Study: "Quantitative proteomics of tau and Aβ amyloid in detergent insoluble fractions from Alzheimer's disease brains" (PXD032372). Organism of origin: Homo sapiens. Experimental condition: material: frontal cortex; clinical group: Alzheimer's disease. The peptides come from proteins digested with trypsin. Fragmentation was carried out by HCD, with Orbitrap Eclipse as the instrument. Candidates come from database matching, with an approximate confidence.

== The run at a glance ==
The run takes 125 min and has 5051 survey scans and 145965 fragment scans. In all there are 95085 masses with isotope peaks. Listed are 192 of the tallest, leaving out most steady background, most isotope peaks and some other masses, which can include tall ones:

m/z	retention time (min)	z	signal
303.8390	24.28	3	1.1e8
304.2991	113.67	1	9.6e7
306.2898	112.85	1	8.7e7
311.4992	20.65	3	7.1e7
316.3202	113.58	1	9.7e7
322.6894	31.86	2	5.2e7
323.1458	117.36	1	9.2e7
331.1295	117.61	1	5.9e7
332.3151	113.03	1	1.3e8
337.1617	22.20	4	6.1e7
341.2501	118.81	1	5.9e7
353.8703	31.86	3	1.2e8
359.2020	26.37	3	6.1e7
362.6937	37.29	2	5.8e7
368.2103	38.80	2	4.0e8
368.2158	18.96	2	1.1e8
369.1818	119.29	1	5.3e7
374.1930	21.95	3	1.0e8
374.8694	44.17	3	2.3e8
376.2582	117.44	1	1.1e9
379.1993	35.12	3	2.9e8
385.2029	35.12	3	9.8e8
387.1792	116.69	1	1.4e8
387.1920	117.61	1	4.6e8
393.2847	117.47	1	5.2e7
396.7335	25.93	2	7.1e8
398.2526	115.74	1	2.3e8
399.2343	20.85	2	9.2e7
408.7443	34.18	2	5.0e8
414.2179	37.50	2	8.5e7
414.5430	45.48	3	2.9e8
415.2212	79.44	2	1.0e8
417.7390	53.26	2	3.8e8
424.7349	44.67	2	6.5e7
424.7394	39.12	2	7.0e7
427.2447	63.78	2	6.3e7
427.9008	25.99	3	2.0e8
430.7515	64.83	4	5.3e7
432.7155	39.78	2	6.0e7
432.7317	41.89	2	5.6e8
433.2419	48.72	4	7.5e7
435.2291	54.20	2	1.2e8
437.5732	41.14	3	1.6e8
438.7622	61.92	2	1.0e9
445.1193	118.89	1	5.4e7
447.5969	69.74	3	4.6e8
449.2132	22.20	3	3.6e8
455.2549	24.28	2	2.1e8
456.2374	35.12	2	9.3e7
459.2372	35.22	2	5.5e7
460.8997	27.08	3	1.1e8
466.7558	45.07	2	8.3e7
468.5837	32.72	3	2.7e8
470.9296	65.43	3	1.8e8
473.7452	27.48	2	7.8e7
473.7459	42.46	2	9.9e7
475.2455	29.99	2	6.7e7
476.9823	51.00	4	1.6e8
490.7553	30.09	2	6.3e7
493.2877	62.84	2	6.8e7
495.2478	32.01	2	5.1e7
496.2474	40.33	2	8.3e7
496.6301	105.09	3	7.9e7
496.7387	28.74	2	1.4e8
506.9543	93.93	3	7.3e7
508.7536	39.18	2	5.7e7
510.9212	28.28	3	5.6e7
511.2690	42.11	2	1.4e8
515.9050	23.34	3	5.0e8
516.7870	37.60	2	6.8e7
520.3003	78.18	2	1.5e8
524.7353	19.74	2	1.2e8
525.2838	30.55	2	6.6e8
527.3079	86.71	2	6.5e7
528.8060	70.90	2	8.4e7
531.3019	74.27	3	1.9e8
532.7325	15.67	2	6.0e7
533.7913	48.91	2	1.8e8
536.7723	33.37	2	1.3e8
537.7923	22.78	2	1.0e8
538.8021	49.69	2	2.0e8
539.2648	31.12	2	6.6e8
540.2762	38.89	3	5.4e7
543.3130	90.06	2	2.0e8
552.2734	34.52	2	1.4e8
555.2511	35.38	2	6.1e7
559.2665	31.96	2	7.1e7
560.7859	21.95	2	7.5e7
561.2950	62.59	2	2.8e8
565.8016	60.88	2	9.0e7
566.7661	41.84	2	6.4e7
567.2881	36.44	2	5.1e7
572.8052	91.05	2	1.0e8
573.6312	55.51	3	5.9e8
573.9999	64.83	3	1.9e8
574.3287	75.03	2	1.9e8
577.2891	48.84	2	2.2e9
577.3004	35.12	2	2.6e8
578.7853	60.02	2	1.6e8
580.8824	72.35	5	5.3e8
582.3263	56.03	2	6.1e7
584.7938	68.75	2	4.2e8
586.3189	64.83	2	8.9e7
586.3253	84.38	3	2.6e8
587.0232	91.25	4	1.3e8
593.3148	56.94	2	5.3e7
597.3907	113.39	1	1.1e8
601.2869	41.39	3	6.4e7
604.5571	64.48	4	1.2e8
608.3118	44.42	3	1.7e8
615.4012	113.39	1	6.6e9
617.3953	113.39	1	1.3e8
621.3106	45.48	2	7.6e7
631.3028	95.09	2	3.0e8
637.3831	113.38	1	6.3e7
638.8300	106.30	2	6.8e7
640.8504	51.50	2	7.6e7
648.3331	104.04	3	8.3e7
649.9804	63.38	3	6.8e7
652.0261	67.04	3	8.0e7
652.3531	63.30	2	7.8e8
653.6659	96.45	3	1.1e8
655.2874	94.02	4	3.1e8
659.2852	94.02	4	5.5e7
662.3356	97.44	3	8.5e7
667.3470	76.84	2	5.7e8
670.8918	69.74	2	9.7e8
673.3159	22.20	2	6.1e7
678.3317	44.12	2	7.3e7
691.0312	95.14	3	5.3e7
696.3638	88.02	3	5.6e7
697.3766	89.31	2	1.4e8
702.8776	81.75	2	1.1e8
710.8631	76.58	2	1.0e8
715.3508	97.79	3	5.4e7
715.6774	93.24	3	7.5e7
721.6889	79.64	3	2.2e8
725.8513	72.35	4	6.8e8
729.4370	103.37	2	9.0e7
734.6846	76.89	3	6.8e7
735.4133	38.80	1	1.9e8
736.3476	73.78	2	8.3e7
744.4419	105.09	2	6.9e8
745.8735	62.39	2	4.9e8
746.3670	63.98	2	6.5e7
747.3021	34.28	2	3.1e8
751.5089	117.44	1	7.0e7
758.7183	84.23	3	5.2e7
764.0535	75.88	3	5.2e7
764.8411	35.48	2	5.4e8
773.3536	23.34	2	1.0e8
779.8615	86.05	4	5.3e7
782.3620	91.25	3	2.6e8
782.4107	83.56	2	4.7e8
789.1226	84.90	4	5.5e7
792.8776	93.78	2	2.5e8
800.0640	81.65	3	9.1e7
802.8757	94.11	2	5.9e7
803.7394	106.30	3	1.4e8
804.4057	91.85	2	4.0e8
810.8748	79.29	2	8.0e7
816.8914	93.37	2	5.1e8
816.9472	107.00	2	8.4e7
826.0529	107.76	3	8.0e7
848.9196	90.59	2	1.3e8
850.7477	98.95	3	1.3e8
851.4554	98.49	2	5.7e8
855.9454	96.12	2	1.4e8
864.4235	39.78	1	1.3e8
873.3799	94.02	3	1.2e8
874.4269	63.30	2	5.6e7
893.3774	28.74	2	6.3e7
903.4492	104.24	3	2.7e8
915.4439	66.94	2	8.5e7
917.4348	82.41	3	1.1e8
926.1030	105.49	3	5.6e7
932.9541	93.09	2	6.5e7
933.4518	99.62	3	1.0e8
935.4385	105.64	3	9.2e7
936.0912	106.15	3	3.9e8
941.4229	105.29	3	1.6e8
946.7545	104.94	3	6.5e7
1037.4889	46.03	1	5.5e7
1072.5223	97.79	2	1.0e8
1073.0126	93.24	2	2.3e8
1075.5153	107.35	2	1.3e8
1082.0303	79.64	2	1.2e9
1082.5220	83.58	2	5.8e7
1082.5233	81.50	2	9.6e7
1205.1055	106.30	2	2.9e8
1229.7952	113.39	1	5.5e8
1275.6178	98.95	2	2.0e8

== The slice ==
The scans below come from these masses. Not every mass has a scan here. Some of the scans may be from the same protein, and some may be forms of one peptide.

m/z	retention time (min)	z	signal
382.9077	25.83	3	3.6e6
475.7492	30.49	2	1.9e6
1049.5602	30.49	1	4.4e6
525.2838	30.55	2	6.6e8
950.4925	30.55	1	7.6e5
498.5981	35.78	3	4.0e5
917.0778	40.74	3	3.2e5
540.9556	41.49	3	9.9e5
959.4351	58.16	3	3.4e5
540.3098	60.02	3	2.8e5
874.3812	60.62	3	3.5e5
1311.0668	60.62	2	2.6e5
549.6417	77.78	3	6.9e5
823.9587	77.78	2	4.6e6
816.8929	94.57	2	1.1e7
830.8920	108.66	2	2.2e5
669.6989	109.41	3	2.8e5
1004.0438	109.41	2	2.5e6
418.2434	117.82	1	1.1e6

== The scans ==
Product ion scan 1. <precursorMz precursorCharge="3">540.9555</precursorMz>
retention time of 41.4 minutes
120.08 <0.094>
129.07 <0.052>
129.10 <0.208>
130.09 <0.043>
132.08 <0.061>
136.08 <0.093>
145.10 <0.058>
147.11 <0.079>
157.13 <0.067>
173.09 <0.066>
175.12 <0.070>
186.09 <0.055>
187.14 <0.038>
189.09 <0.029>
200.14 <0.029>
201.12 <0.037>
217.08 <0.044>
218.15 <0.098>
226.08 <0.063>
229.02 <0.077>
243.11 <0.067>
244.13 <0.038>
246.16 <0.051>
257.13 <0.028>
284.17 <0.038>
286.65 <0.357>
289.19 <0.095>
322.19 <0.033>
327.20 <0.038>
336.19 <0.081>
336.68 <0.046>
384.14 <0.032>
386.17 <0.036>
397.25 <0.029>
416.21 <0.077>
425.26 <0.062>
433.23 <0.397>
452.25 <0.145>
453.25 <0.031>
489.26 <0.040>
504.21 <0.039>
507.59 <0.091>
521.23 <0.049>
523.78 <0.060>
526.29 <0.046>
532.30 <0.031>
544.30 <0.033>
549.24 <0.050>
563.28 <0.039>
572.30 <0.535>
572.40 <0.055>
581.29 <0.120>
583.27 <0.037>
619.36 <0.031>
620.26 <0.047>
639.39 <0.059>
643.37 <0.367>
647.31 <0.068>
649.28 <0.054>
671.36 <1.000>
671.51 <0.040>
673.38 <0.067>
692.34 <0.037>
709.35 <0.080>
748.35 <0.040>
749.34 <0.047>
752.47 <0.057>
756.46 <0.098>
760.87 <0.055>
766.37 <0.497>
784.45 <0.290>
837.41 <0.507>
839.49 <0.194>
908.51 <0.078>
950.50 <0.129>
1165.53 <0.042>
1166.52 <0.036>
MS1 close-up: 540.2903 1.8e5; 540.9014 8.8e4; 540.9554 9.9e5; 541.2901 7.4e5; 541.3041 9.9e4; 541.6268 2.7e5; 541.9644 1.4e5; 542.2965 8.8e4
Call: RC[Carbamidomethyl]VK[Formyl]VLAGQEYAAK 0.90
Protein: Calcium/calmodulin-dependent protein kinase type II subunit alpha (CAMK2A, Q9UQM7)
Fragment assignments:
129.07 → internal-AG
129.10 → y1-H2O
130.09 → y1-NH3
136.08 → imm(Y)
145.10 → y3 2+
147.11 → y1
186.09 → internal-GQ
200.14 → y2-H2O
201.12 → y2-NH3
218.15 → y2
257.13 → internal-AGQ
286.65 → b4 2+
289.19 → y3
336.19 → b5 2+
386.17 → internal-AGQE
416.21 → b3
452.25 → y4
544.30 → a4
563.28 → y5-H2O
572.30 → b4
581.29 → y5
643.37 → a5
671.36 → b5
709.35 → y6
748.35 → y7-H2O
749.34 → y7-NH3
756.46 → a6
766.37 → y7
784.45 → b6
837.41 → y8
950.50 → y9

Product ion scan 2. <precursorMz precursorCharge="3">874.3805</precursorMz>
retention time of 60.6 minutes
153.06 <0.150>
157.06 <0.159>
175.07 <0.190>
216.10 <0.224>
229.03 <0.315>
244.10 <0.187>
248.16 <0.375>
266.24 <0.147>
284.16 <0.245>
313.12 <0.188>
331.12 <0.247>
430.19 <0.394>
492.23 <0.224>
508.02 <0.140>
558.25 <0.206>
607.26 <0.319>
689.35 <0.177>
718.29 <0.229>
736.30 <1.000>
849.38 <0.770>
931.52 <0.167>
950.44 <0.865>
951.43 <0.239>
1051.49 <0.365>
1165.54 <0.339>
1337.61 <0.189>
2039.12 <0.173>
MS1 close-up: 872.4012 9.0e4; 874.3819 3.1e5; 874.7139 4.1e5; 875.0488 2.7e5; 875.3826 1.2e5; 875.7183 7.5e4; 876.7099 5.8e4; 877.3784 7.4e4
Call: SSSSVQLM[Oxidation]ESSESTNTTIEDEDTK 0.90
Protein: a variant or close relative of Calcium/calmodulin-dependent protein kinase type II subunit alpha (CAMK2A, Q9UQM7)
Fragment assignments:
157.06 → b2-H2O
175.07 → b2
216.10 → internal-TN
244.10 → b3-H2O
248.16 → y2
331.12 → b4-H2O
430.19 → b5-H2O
492.23 → y4
558.25 → b6-H2O
607.26 → y5
689.35 → b7
718.29 → y6-H2O
736.30 → y6
849.38 → y7
950.44 → y8
1051.49 → y9
1165.54 → y10

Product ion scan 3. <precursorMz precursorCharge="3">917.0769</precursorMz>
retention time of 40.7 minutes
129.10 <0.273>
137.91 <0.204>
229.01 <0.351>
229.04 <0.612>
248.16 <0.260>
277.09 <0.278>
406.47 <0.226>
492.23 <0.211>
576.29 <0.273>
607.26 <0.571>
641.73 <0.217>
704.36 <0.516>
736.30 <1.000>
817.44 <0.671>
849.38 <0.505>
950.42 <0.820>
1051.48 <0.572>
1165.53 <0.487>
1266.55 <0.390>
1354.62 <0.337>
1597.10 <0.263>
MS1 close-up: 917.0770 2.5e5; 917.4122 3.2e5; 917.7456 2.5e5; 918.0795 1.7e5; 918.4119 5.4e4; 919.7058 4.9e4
Against scan 2, the neutral mass is about 128.09 Da heavier. Shared peaks include that scan's y2, y4, y5, y6, y7, y8, y9 and y10. Shifted by that mass: that scan's b7 to 817.44 (b8 here).
Call: KSSSSVQLM[Oxidation]ESSESTNTTIEDEDTK 0.99
Protein: a variant or close relative of Calcium/calmodulin-dependent protein kinase type II subunit alpha (CAMK2A, Q9UQM7)
Fragment assignments:
129.10 → y1-H2O
248.16 → y2
277.09 → internal-M[Oxidation]E
492.23 → y4
576.29 → b6
607.26 → y5
704.36 → b7
736.30 → y6
817.44 → b8
849.38 → y7
950.42 → y8
1051.48 → y9
1165.53 → y10
1266.55 → y11

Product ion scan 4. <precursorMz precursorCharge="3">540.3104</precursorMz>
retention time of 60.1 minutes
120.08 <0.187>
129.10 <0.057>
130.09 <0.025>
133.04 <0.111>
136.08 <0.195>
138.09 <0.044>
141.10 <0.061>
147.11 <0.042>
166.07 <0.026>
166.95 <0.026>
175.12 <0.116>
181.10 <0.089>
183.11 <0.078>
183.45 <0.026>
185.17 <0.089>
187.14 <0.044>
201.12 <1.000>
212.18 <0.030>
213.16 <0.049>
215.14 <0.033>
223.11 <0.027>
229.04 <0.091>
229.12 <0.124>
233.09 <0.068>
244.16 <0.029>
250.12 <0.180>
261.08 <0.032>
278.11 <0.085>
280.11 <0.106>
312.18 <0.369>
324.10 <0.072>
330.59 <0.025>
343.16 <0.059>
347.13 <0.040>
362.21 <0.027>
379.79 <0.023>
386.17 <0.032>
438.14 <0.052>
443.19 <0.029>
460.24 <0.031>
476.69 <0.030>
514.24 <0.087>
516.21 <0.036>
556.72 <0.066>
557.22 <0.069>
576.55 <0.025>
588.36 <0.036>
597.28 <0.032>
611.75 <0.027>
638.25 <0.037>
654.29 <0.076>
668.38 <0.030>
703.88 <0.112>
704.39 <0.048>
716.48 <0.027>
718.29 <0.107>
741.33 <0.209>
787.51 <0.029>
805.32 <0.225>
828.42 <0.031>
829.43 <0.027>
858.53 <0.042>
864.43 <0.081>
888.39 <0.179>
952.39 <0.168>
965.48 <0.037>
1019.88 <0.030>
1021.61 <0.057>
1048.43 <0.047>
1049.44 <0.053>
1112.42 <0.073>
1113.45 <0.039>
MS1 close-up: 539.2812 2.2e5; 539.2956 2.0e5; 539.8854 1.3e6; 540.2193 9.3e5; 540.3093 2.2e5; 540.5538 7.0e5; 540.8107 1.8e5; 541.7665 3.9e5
Call: VLAGQEYAAKIINTK 0.90
Protein: Calcium/calmodulin-dependent protein kinase type II subunit alpha (CAMK2A, Q9UQM7)
Fragment assignments:
129.10 → y1-H2O
130.09 → y1-NH3
136.08 → imm(Y)
147.11 → y1
185.17 → a2
213.16 → b2
362.21 → y3
588.36 → y5
668.38 → y12 2+
703.88 → y13 2+
787.51 → y7
858.53 → y8
1021.61 → y9

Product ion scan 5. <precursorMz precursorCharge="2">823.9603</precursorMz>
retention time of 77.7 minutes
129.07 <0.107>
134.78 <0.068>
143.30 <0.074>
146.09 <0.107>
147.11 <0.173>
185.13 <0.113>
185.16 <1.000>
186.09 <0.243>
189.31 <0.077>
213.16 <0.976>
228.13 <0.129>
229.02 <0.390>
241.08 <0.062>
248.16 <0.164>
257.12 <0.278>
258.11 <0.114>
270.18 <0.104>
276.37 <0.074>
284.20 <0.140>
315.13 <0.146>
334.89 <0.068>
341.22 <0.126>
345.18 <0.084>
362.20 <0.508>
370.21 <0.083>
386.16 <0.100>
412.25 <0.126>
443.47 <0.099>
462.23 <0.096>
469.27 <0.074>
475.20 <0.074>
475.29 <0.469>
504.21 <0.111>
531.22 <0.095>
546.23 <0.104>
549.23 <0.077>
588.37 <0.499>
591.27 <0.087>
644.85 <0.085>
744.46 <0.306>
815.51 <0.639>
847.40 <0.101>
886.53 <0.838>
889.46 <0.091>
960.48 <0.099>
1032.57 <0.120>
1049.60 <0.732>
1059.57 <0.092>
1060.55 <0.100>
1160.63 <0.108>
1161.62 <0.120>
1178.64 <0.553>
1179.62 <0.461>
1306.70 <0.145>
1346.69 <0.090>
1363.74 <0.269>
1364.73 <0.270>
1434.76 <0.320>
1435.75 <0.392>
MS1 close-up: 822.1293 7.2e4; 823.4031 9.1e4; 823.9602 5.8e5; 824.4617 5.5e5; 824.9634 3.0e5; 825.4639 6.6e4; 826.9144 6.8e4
Compared with scan 4, this peptide measures about 28.00 Da heavier. Recurring here: that scan's b2, y1, y3 and y5. Shifted by that mass: that scan's y7 to 815.51, y8 to 886.53, y9 to 1049.60.
Call: VLAGQEYAAK[Formyl]IINTK 0.90
Protein: Calcium/calmodulin-dependent protein kinase type II subunit alpha (CAMK2A, Q9UQM7)
Fragment assignments:
129.07 → internal-AG
147.11 → y1
185.13 → internal-LA
185.16 → a2
186.09 → internal-GQ
213.16 → b2
228.13 → internal-AK[Formyl]
248.16 → y2
257.12 → internal-AGQ
258.11 → internal-QE
270.18 → internal-K[Formyl]I
284.20 → b3
315.13 → internal-GQE
341.22 → b4
345.18 → y3-NH3
362.20 → y3
370.21 → internal-LAGQ
386.16 → internal-AGQE
412.25 → internal-AAK[Formyl]I
462.23 → internal-YAAK[Formyl]
469.27 → b5
475.29 → y4
588.37 → y5
644.85 → y11-H2O 2+
744.46 → y6
815.51 → y7
886.53 → y8
1032.57 → y9-NH3
1049.60 → y9
1160.63 → y10-H2O
1161.62 → y10-NH3
1178.64 → y10
1306.70 → y11
1346.69 → y12-NH3
1363.74 → y12
1434.76 → y13

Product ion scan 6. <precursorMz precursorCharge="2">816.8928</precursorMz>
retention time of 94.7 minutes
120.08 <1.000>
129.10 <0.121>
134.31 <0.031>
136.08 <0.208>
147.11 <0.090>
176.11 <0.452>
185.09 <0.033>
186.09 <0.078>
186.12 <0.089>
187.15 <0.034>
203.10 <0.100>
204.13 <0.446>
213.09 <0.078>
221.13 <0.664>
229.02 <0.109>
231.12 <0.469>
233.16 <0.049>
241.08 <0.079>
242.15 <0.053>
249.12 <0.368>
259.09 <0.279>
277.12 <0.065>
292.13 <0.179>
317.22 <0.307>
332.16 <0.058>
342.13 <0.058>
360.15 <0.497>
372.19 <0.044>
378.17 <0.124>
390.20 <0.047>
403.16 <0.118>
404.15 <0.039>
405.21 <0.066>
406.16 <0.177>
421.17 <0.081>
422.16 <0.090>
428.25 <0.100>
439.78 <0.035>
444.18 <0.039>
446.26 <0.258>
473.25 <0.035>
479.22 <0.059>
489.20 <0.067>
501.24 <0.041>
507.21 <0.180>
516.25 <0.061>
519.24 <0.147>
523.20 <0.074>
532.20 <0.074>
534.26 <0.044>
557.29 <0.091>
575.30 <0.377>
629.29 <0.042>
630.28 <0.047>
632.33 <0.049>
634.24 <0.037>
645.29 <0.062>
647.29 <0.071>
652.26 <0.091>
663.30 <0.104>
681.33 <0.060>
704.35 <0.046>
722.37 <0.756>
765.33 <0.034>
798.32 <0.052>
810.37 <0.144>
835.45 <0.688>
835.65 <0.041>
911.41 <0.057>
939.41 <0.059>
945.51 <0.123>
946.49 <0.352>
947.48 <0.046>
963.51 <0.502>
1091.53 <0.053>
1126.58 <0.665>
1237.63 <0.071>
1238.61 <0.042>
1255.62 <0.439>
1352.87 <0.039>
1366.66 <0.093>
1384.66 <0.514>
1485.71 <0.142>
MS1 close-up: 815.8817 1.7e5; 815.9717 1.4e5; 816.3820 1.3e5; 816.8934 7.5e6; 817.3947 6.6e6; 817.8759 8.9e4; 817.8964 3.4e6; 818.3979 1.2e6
Call: FTEEYQLFEELGK 0.99
Protein: Calcium/calmodulin-dependent protein kinase type II subunit alpha (CAMK2A, Q9UQM7)
Fragment assignments:
120.08 → imm(F)
129.10 → y1-H2O
136.08 → imm(Y)
147.11 → y1
186.12 → y2-H2O
204.13 → y2
221.13 → a2
241.08 → internal-EE-H2O
242.15 → internal-QL
249.12 → b2
259.09 → internal-EE
277.12 → internal-FE
292.13 → internal-YQ
317.22 → y3
360.15 → b3-H2O
378.17 → b3
390.20 → internal-LFE
403.16 → internal-EYQ-H2O
405.21 → internal-YQL
406.16 → internal-FEE
421.17 → internal-EYQ
422.16 → internal-EEY
428.25 → y4-H2O
446.26 → y4
473.25 → y8-H2O 2+
489.20 → b4-H2O
507.21 → b4
519.24 → internal-LFEE
523.20 → internal-TEEY
534.26 → internal-EYQL
557.29 → y5-H2O
575.30 → y5
652.26 → b5-H2O
722.37 → y6
835.45 → y7
911.41 → b7
945.51 → y8-H2O
946.49 → y8-NH3
963.51 → y8
1126.58 → y9
1255.62 → y10
1366.66 → y11-H2O
1384.66 → y11
1485.71 → y12

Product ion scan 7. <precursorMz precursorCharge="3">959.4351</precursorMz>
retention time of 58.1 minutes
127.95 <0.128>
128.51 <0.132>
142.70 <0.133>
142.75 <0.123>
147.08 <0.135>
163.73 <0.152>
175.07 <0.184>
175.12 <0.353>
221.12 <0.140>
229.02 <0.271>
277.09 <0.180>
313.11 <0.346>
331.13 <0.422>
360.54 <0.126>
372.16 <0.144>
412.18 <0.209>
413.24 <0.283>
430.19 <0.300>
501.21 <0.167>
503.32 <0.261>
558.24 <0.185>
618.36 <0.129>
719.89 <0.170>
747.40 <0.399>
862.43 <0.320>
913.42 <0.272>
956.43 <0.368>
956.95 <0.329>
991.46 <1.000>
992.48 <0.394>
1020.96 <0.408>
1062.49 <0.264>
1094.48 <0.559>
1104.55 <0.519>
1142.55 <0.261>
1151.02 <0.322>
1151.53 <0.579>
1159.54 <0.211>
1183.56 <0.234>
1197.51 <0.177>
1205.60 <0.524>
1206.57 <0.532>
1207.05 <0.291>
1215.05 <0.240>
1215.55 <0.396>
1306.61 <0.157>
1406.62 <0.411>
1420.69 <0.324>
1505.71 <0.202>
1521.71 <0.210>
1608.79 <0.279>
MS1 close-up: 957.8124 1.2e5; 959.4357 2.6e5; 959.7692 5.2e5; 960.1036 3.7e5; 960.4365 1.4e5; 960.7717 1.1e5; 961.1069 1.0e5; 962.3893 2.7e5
Relative to scan 2, the neutral mass is about 255.16 Da heavier. The peaks in common include that scan's b2. Shifted by that mass: scan 2's y2 to 503.32 (y4 here), y4 to 747.40 (y6 here), y5 to 862.43 (y7 here), y6 to 991.46 (y8 here), y7 to 1104.55 (y9 here).
Call: SSSSVQLM[Oxidation]ESSESTNTTIEDEDTKVR 0.99
Protein: a variant or close relative of Calcium/calmodulin-dependent protein kinase type II subunit alpha (CAMK2A, Q9UQM7)
Fragment assignments:
147.08 → a2
175.07 → b2
175.12 → y1
277.09 → internal-M[Oxidation]E
331.13 → b4-H2O
430.19 → b5-H2O
503.32 → y4
618.36 → y5
747.40 → y6
862.43 → y7
956.43 → y17 2+
991.46 → y8
1020.96 → y18 2+
1062.49 → y19-CH4SO 2+
1094.48 → y19 2+
1104.55 → y9
1151.02 → y20 2+
1151.53 → y20 2+ iso1
1205.60 → y10
1215.05 → y21 2+
1215.55 → y21 2+ iso1
1420.69 → y12
1608.79 → y14

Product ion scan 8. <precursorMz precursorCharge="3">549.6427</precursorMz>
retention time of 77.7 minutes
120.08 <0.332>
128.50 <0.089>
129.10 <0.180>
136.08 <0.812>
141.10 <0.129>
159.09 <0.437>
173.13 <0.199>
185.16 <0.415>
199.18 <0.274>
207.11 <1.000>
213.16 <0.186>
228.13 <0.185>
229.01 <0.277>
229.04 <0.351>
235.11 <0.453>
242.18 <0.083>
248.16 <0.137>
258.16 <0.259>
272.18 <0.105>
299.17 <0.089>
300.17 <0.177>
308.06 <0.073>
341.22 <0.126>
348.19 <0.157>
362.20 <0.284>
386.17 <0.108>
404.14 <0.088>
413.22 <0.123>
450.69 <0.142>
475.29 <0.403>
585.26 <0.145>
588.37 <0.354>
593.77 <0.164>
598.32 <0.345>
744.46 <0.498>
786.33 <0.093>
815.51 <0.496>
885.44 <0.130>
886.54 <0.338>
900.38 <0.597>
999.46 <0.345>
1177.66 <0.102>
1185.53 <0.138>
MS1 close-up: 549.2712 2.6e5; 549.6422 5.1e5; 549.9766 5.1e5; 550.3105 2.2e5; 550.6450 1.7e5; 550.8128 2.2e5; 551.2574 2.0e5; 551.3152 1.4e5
The same neutral mass as scan 5, in a different charge state and at about the same time. The peaks in common include that scan's b4, y2, y3, y4, y5, y6, y7 and y8.
Call: VLAGQEYAAK[Formyl]IINTK 0.90
Protein: Calcium/calmodulin-dependent protein kinase type II subunit alpha (CAMK2A, Q9UQM7)
Fragment assignments:
129.10 → y1-H2O
136.08 → imm(Y)
185.16 → a2
213.16 → b2
248.16 → y2
299.17 → internal-AAK[Formyl]
341.22 → b4
362.20 → y3
386.17 → internal-AGQE
475.29 → y4
588.37 → y5
598.32 → b6
744.46 → y6
815.51 → y7
885.44 → b9-H2O
886.54 → y8

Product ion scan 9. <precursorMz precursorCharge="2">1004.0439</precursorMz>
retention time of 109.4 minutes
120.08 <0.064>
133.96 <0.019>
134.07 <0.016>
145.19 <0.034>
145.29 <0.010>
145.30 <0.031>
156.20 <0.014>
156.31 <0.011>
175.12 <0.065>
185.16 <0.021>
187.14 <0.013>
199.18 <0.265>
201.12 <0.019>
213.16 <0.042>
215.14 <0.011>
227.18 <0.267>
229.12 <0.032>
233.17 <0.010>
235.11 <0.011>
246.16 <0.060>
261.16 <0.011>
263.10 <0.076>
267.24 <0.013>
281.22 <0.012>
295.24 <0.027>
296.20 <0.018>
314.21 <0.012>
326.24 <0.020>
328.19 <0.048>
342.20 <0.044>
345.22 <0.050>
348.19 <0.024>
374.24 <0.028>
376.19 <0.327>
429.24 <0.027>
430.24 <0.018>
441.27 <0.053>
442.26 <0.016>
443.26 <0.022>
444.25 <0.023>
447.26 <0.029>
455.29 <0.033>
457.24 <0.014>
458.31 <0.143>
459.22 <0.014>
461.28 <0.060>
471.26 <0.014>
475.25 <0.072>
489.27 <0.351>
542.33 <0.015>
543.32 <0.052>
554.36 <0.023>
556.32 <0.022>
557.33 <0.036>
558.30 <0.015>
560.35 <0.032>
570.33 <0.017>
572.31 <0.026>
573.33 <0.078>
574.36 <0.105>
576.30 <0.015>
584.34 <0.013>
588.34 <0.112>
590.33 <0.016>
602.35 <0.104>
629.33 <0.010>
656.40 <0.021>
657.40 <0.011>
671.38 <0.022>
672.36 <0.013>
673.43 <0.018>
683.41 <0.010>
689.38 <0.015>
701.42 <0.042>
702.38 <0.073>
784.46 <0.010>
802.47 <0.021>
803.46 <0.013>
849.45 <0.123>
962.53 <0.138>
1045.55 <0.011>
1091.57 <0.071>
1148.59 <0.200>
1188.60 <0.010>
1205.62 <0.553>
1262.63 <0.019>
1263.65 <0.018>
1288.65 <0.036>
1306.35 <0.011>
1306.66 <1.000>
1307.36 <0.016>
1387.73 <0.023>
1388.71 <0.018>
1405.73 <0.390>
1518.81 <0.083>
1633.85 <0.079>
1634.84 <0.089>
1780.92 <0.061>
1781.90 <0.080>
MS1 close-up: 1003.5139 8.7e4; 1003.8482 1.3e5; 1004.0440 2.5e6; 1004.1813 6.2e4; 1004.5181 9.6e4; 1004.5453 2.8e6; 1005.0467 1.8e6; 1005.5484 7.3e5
Call: LIFDLVTGGELFEDIVAR 0.99
Protein: Calcium/calmodulin-dependent protein kinase type II subunit alpha (CAMK2A, Q9UQM7)
Fragment assignments:
120.08 → imm(F)
175.12 → y1
185.16 → internal-LV-CO
199.18 → a2
201.12 → internal-VT
213.16 → internal-LV
227.18 → b2
229.12 → internal-DL
233.17 → internal-IF-CO
235.11 → internal-FD-CO
246.16 → y2
261.16 → internal-IF
263.10 → internal-FD
296.20 → internal-LVT-H2O
314.21 → internal-LVT
328.19 → internal-DLV
345.22 → y3
374.24 → b3
376.19 → internal-IFD
458.31 → y4
461.28 → a4
471.26 → b4-H2O
475.25 → internal-FDLV
489.27 → b4
573.33 → y5
574.36 → a5
584.34 → b5-H2O
602.35 → b5
673.43 → a6
683.41 → b6-H2O
701.42 → b6
702.38 → y6
784.46 → b7-H2O
802.47 → b7
849.45 → y7
962.53 → y8
1045.55 → b10
1091.57 → y9
1148.59 → y10
1205.62 → y11
1288.65 → y12-H2O
1306.66 → y12
1387.73 → y13-H2O
1388.71 → y13-NH3
1405.73 → y13
1518.81 → y14
1633.85 → y15
1634.84 → y15 iso1
1780.92 → y16

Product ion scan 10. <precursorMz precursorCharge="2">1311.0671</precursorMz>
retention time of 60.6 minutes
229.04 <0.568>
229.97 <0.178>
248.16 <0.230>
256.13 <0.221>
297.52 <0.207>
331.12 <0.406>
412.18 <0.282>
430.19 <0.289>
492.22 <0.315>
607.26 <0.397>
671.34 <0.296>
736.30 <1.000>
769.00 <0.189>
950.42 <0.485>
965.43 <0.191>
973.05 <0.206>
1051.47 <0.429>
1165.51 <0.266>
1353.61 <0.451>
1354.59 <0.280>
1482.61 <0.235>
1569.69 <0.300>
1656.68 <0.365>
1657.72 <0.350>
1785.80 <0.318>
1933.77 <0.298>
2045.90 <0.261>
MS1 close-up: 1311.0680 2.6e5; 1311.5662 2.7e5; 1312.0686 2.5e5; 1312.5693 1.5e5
Same neutral mass as scan 2, at another charge and at about the same time. The peaks in common include that scan's y2, y4, y5, y6, y8 and y9.
Call: SSSSVQLM[Oxidation]ESSESTNTTIEDEDTK 0.90
Protein: a variant or close relative of Calcium/calmodulin-dependent protein kinase type II subunit alpha (CAMK2A, Q9UQM7)
Fragment assignments:
248.16 → y2
331.12 → b4-H2O
430.19 → b5-H2O
492.22 → y4
607.26 → y5
671.34 → b7-H2O
736.30 → y6
950.42 → y8
965.43 → b9
1051.47 → y9
1165.51 → y10
1353.61 → y12
1569.69 → y14
1656.68 → y15
2045.90 → y18

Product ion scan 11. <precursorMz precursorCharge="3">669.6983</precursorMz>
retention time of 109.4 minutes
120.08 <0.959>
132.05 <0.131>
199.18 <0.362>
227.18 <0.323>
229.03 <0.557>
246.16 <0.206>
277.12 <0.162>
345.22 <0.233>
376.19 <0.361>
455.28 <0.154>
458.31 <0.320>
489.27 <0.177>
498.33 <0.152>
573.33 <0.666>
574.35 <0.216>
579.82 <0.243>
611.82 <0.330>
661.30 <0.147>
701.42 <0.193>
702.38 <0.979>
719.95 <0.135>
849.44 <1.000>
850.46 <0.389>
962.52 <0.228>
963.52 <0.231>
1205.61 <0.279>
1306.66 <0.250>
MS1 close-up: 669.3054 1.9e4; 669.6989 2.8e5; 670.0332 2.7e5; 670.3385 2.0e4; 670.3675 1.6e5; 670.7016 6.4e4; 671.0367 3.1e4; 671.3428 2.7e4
The same neutral mass as scan 9, in a different charge state and at about the same time. Recurring here: that scan's y3, y4, y5, y6, y7, y8, y11 and y12.
Call: LIFDLVTGGELFEDIVAR 0.99
Protein: Calcium/calmodulin-dependent protein kinase type II subunit alpha (CAMK2A, Q9UQM7)
Fragment assignments:
120.08 → imm(F)
199.18 → a2
227.18 → b2
246.16 → y2
277.12 → internal-FE
345.22 → y3
458.31 → y4
489.27 → b4
573.33 → y5
701.42 → b6
702.38 → y6
849.44 → y7
962.52 → y8
963.52 → y8 iso1
1205.61 → y11
1306.66 → y12

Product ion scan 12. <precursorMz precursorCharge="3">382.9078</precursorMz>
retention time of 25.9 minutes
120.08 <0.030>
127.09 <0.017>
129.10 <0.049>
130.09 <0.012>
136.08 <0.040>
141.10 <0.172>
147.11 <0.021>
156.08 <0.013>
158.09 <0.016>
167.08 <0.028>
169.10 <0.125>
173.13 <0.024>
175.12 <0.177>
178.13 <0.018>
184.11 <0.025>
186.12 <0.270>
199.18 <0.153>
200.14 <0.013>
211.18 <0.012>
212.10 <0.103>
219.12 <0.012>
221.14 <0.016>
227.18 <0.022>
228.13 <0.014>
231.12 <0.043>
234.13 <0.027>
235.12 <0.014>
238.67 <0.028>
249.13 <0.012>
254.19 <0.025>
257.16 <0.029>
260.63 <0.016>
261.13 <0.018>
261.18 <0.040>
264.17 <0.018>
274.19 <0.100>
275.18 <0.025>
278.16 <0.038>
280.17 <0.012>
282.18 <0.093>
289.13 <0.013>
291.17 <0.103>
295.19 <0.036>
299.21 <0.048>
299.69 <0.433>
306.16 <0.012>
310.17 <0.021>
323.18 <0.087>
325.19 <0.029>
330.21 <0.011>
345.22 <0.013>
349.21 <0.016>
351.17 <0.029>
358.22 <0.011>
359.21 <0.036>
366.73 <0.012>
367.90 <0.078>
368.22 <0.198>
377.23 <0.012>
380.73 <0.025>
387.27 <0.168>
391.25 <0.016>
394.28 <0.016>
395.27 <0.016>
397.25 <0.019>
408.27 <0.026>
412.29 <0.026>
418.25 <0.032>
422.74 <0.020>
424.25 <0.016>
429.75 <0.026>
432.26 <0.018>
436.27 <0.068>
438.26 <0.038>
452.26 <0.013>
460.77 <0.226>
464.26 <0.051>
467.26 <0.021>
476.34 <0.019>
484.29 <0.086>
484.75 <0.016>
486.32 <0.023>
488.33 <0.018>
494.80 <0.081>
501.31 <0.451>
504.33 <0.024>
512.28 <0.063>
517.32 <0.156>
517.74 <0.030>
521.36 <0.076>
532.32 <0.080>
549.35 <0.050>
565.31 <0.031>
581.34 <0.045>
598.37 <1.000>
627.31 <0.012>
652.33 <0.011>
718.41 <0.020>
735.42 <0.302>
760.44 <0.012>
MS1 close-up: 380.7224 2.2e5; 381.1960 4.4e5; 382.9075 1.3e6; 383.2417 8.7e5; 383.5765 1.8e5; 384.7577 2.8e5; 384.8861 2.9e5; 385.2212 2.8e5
Call: LLK[Carbamidomethyl]HPNIVR 0.90
Protein: Calcium/calmodulin-dependent protein kinase type II subunit alpha (CAMK2A, Q9UQM7) (or a close relative)
Fragment assignments:
158.09 → y1-NH3
175.12 → y1
184.11 → internal-PN-CO
199.18 → a2
200.14 → internal-NI-CO
212.10 → internal-PN
227.18 → b2
228.13 → internal-NI
235.12 → internal-HP
257.16 → y2-NH3
274.19 → y2
275.18 → b4 2+
291.17 → y5-NH3 2+
295.19 → internal-K[Carbamidomethyl]H-CO
299.21 → internal-LK[Carbamidomethyl]
299.69 → y5 2+
323.18 → internal-K[Carbamidomethyl]H
325.19 → internal-PNI
345.22 → y8 3+
368.22 → y6 2+
377.23 → p-NH3 3+
380.73 → b6 2+
387.27 → y3
394.28 → b3-H2O
395.27 → b3-NH3
412.29 → b3
424.25 → internal-PNIV
436.27 → internal-LK[Carbamidomethyl]H
452.26 → y7-NH3 2+
460.77 → y7 2+
484.29 → y4-NH3
501.31 → y4
517.32 → y8 2+
521.36 → a4
532.32 → b4-NH3
549.35 → b4
581.34 → y5-NH3
598.37 → y5
735.42 → y6
760.44 → b6

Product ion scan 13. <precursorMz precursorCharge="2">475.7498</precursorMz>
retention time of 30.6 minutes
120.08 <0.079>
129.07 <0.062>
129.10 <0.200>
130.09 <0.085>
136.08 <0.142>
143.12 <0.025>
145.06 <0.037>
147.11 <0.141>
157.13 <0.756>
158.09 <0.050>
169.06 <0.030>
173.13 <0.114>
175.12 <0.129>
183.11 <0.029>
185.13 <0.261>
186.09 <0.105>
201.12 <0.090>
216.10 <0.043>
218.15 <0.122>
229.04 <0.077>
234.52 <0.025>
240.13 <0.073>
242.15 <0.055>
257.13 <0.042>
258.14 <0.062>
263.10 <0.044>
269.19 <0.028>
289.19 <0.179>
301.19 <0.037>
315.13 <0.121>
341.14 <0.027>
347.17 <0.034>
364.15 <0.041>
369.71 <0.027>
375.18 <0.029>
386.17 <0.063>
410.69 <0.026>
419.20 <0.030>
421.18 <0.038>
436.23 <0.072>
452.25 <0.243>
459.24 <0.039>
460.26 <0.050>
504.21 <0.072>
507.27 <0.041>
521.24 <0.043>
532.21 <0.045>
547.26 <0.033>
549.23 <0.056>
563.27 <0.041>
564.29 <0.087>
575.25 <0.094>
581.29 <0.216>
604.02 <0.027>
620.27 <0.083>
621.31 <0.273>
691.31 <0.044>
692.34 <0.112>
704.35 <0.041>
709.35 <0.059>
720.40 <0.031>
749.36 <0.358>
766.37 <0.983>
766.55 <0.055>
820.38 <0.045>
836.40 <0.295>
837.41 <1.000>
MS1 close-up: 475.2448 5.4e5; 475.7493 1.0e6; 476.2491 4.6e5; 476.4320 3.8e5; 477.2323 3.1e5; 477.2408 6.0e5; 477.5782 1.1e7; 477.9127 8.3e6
Relative to scan 1, the neutral mass is about 670.36 Da lighter. Shared peaks include that scan's y1, y2, y3, y4, y5, y6, y7 and y8.
Call: LAGQEYAAK 0.99
Protein: Calcium/calmodulin-dependent protein kinase type II subunit alpha (CAMK2A, Q9UQM7)
Fragment assignments:
129.07 → internal-AG
129.10 → y1-H2O
130.09 → y1-NH3
136.08 → imm(Y)
147.11 → y1
157.13 → a2
158.09 → internal-GQ-CO
185.13 → b2
186.09 → internal-GQ
201.12 → y2-NH3
218.15 → y2
242.15 → b3
257.13 → internal-AGQ
289.19 → y3
315.13 → internal-GQE
364.15 → internal-EYA
375.18 → y7-NH3 2+
386.17 → internal-AGQE
410.69 → y8-NH3 2+
452.25 → y4
581.29 → y5
709.35 → y6
766.37 → y7
820.38 → y8-NH3
837.41 → y8

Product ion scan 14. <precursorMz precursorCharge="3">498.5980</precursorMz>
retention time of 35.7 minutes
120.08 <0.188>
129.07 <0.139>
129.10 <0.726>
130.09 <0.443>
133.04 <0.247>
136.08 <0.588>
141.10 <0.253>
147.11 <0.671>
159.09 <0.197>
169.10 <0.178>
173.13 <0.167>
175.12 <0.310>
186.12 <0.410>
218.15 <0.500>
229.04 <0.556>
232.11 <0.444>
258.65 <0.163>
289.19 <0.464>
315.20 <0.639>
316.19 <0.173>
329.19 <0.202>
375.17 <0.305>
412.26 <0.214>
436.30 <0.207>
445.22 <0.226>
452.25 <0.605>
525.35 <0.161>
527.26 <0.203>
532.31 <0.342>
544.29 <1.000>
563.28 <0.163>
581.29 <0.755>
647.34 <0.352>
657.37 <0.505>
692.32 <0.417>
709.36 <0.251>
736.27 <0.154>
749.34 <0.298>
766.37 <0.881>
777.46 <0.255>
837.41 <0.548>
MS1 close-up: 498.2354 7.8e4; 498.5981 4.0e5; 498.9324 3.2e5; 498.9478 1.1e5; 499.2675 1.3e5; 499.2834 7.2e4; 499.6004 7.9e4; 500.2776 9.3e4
Against scan 13, the neutral mass is about 543.29 Da heavier. Recurring here: that scan's y1, y2, y3, y4, y5, y6, y7 and y8.
Call: [Carbamidomethyl]-C[Carbamidomethyl]VKVLAGQEYAAK 0.55; or C[Carbamidomethyl]VK[Carbamidomethyl]VLAGQEYAAK 0.20
Protein: Calcium/calmodulin-dependent protein kinase type II subunit alpha (CAMK2A, Q9UQM7), if the peptide is right
Fragment assignments for the first candidate:
129.07 → internal-AG
129.10 → y1-H2O
130.09 → y1-NH3
133.04 → imm(C(cam))
136.08 → imm(Y)
147.11 → y1
218.15 → y2
289.19 → y3
329.19 → b5 2+
375.17 → y7-NH3 2+
445.22 → b3
452.25 → y4
527.26 → b4-NH3
544.29 → b4
563.28 → y5-H2O
581.29 → y5
657.37 → b5
692.32 → y6-NH3
709.36 → y6
749.34 → y7-NH3
766.37 → y7
837.41 → y8

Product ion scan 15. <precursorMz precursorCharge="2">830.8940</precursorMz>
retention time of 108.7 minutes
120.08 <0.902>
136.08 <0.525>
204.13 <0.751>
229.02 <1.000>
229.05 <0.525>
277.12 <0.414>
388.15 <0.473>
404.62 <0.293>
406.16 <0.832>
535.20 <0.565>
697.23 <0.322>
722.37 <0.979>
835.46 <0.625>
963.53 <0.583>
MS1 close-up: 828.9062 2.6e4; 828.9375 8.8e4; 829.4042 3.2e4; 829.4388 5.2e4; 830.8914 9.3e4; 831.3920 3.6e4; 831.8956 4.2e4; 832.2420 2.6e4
Compared with scan 6, the neutral mass is about 28.00 Da heavier. Shared peaks include scan 6's y2, y6 and y7. Shifted by that mass: scan 6's b2 to 277.12, b3 to 406.16, b4 to 535.20.
Call: [Formyl]-FTEEYQLFEELGK 0.90
Protein: Calcium/calmodulin-dependent protein kinase type II subunit alpha (CAMK2A, Q9UQM7)
Fragment assignments:
120.08 → imm(F)
136.08 → imm(Y)
204.13 → y2
277.12 → b2
388.15 → b3-H2O
406.16 → b3
535.20 → b4
722.37 → y6
835.46 → y7

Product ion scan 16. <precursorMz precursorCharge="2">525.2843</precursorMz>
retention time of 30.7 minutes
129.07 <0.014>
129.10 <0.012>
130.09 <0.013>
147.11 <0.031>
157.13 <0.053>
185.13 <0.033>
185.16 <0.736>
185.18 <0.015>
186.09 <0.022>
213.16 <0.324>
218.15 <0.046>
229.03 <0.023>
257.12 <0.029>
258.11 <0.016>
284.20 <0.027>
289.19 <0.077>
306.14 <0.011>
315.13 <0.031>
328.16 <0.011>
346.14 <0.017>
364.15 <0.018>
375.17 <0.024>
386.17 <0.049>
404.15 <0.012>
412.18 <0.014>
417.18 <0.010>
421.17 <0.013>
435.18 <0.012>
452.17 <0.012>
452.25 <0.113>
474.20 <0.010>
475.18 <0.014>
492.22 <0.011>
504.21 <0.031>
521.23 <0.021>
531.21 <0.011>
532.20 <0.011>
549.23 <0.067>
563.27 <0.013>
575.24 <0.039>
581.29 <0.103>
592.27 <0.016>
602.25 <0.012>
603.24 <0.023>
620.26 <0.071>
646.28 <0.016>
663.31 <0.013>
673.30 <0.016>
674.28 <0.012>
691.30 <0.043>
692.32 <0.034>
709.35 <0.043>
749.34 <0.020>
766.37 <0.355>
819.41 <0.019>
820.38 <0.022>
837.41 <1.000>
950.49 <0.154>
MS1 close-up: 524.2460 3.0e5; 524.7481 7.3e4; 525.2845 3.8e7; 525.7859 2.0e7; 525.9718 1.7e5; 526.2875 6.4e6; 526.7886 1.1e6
Against scan 13, the neutral mass is about 99.07 Da heavier. Shared peaks include scan 13's y1, y2, y3, y4, y5, y6, y7 and y8. Moved by the same mass: scan 13's b2 to 284.20 (b3 here).
Call: VLAGQEYAAK 0.99
Protein: Calcium/calmodulin-dependent protein kinase type II subunit alpha (CAMK2A, Q9UQM7)
Fragment assignments:
129.07 → internal-AG
129.10 → y1-H2O
130.09 → y1-NH3
147.11 → y1
157.13 → internal-LA-CO
185.13 → internal-LA
185.16 → a2
186.09 → internal-GQ
213.16 → b2
218.15 → y2
257.12 → internal-AGQ
258.11 → internal-QE
284.20 → b3
289.19 → y3
306.14 → internal-YAA
315.13 → internal-GQE
346.14 → internal-EYA-H2O
364.15 → internal-EYA
375.17 → y7-NH3 2+
386.17 → internal-AGQE
421.17 → internal-QEY
435.18 → internal-EYAA
452.25 → y4
581.29 → y5
692.32 → y6-NH3
709.35 → y6
749.34 → y7-NH3
766.37 → y7
820.38 → y8-NH3
837.41 → y8
950.49 → y9

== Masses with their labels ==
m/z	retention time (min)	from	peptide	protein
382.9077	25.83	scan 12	LLK[Carbamidomethyl]HPNIVR	CAMK2A (or a close relative)
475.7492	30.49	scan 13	LAGQEYAAK	CAMK2A
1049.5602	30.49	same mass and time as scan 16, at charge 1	VLAGQEYAAK	CAMK2A
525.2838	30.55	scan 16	VLAGQEYAAK	CAMK2A
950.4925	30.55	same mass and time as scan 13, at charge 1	LAGQEYAAK	CAMK2A
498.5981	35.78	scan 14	[Carbamidomethyl]-C[Carbamidomethyl]VKVLAGQEYAAK (uncertain)	CAMK2A, if the peptide is right
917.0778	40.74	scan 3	KSSSSVQLM[Oxidation]ESSESTNTTIEDEDTK	a variant or close relative of CAMK2A
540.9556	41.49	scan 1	RC[Carbamidomethyl]VK[Formyl]VLAGQEYAAK	CAMK2A
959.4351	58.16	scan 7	SSSSVQLM[Oxidation]ESSESTNTTIEDEDTKVR	a variant or close relative of CAMK2A
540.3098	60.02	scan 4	VLAGQEYAAKIINTK	CAMK2A
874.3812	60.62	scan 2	SSSSVQLM[Oxidation]ESSESTNTTIEDEDTK	a variant or close relative of CAMK2A
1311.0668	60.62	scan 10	SSSSVQLM[Oxidation]ESSESTNTTIEDEDTK	a variant or close relative of CAMK2A
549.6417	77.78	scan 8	VLAGQEYAAK[Formyl]IINTK	CAMK2A
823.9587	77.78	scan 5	VLAGQEYAAK[Formyl]IINTK	CAMK2A
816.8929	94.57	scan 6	FTEEYQLFEELGK	CAMK2A
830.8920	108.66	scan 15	[Formyl]-FTEEYQLFEELGK	CAMK2A
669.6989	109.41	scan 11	LIFDLVTGGELFEDIVAR	CAMK2A
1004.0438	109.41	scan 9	LIFDLVTGGELFEDIVAR	CAMK2A
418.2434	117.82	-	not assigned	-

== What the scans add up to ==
- Scans 1, 2, 3, 4, 5, 6, 7, 8, 9, 10, 11, 12, 13, 15 and 16: 10 peptides of Calcium/calmodulin-dependent protein kinase type II subunit alpha (CAMK2A, Q9UQM7) or of its close relatives. Scan 14 may belong here too.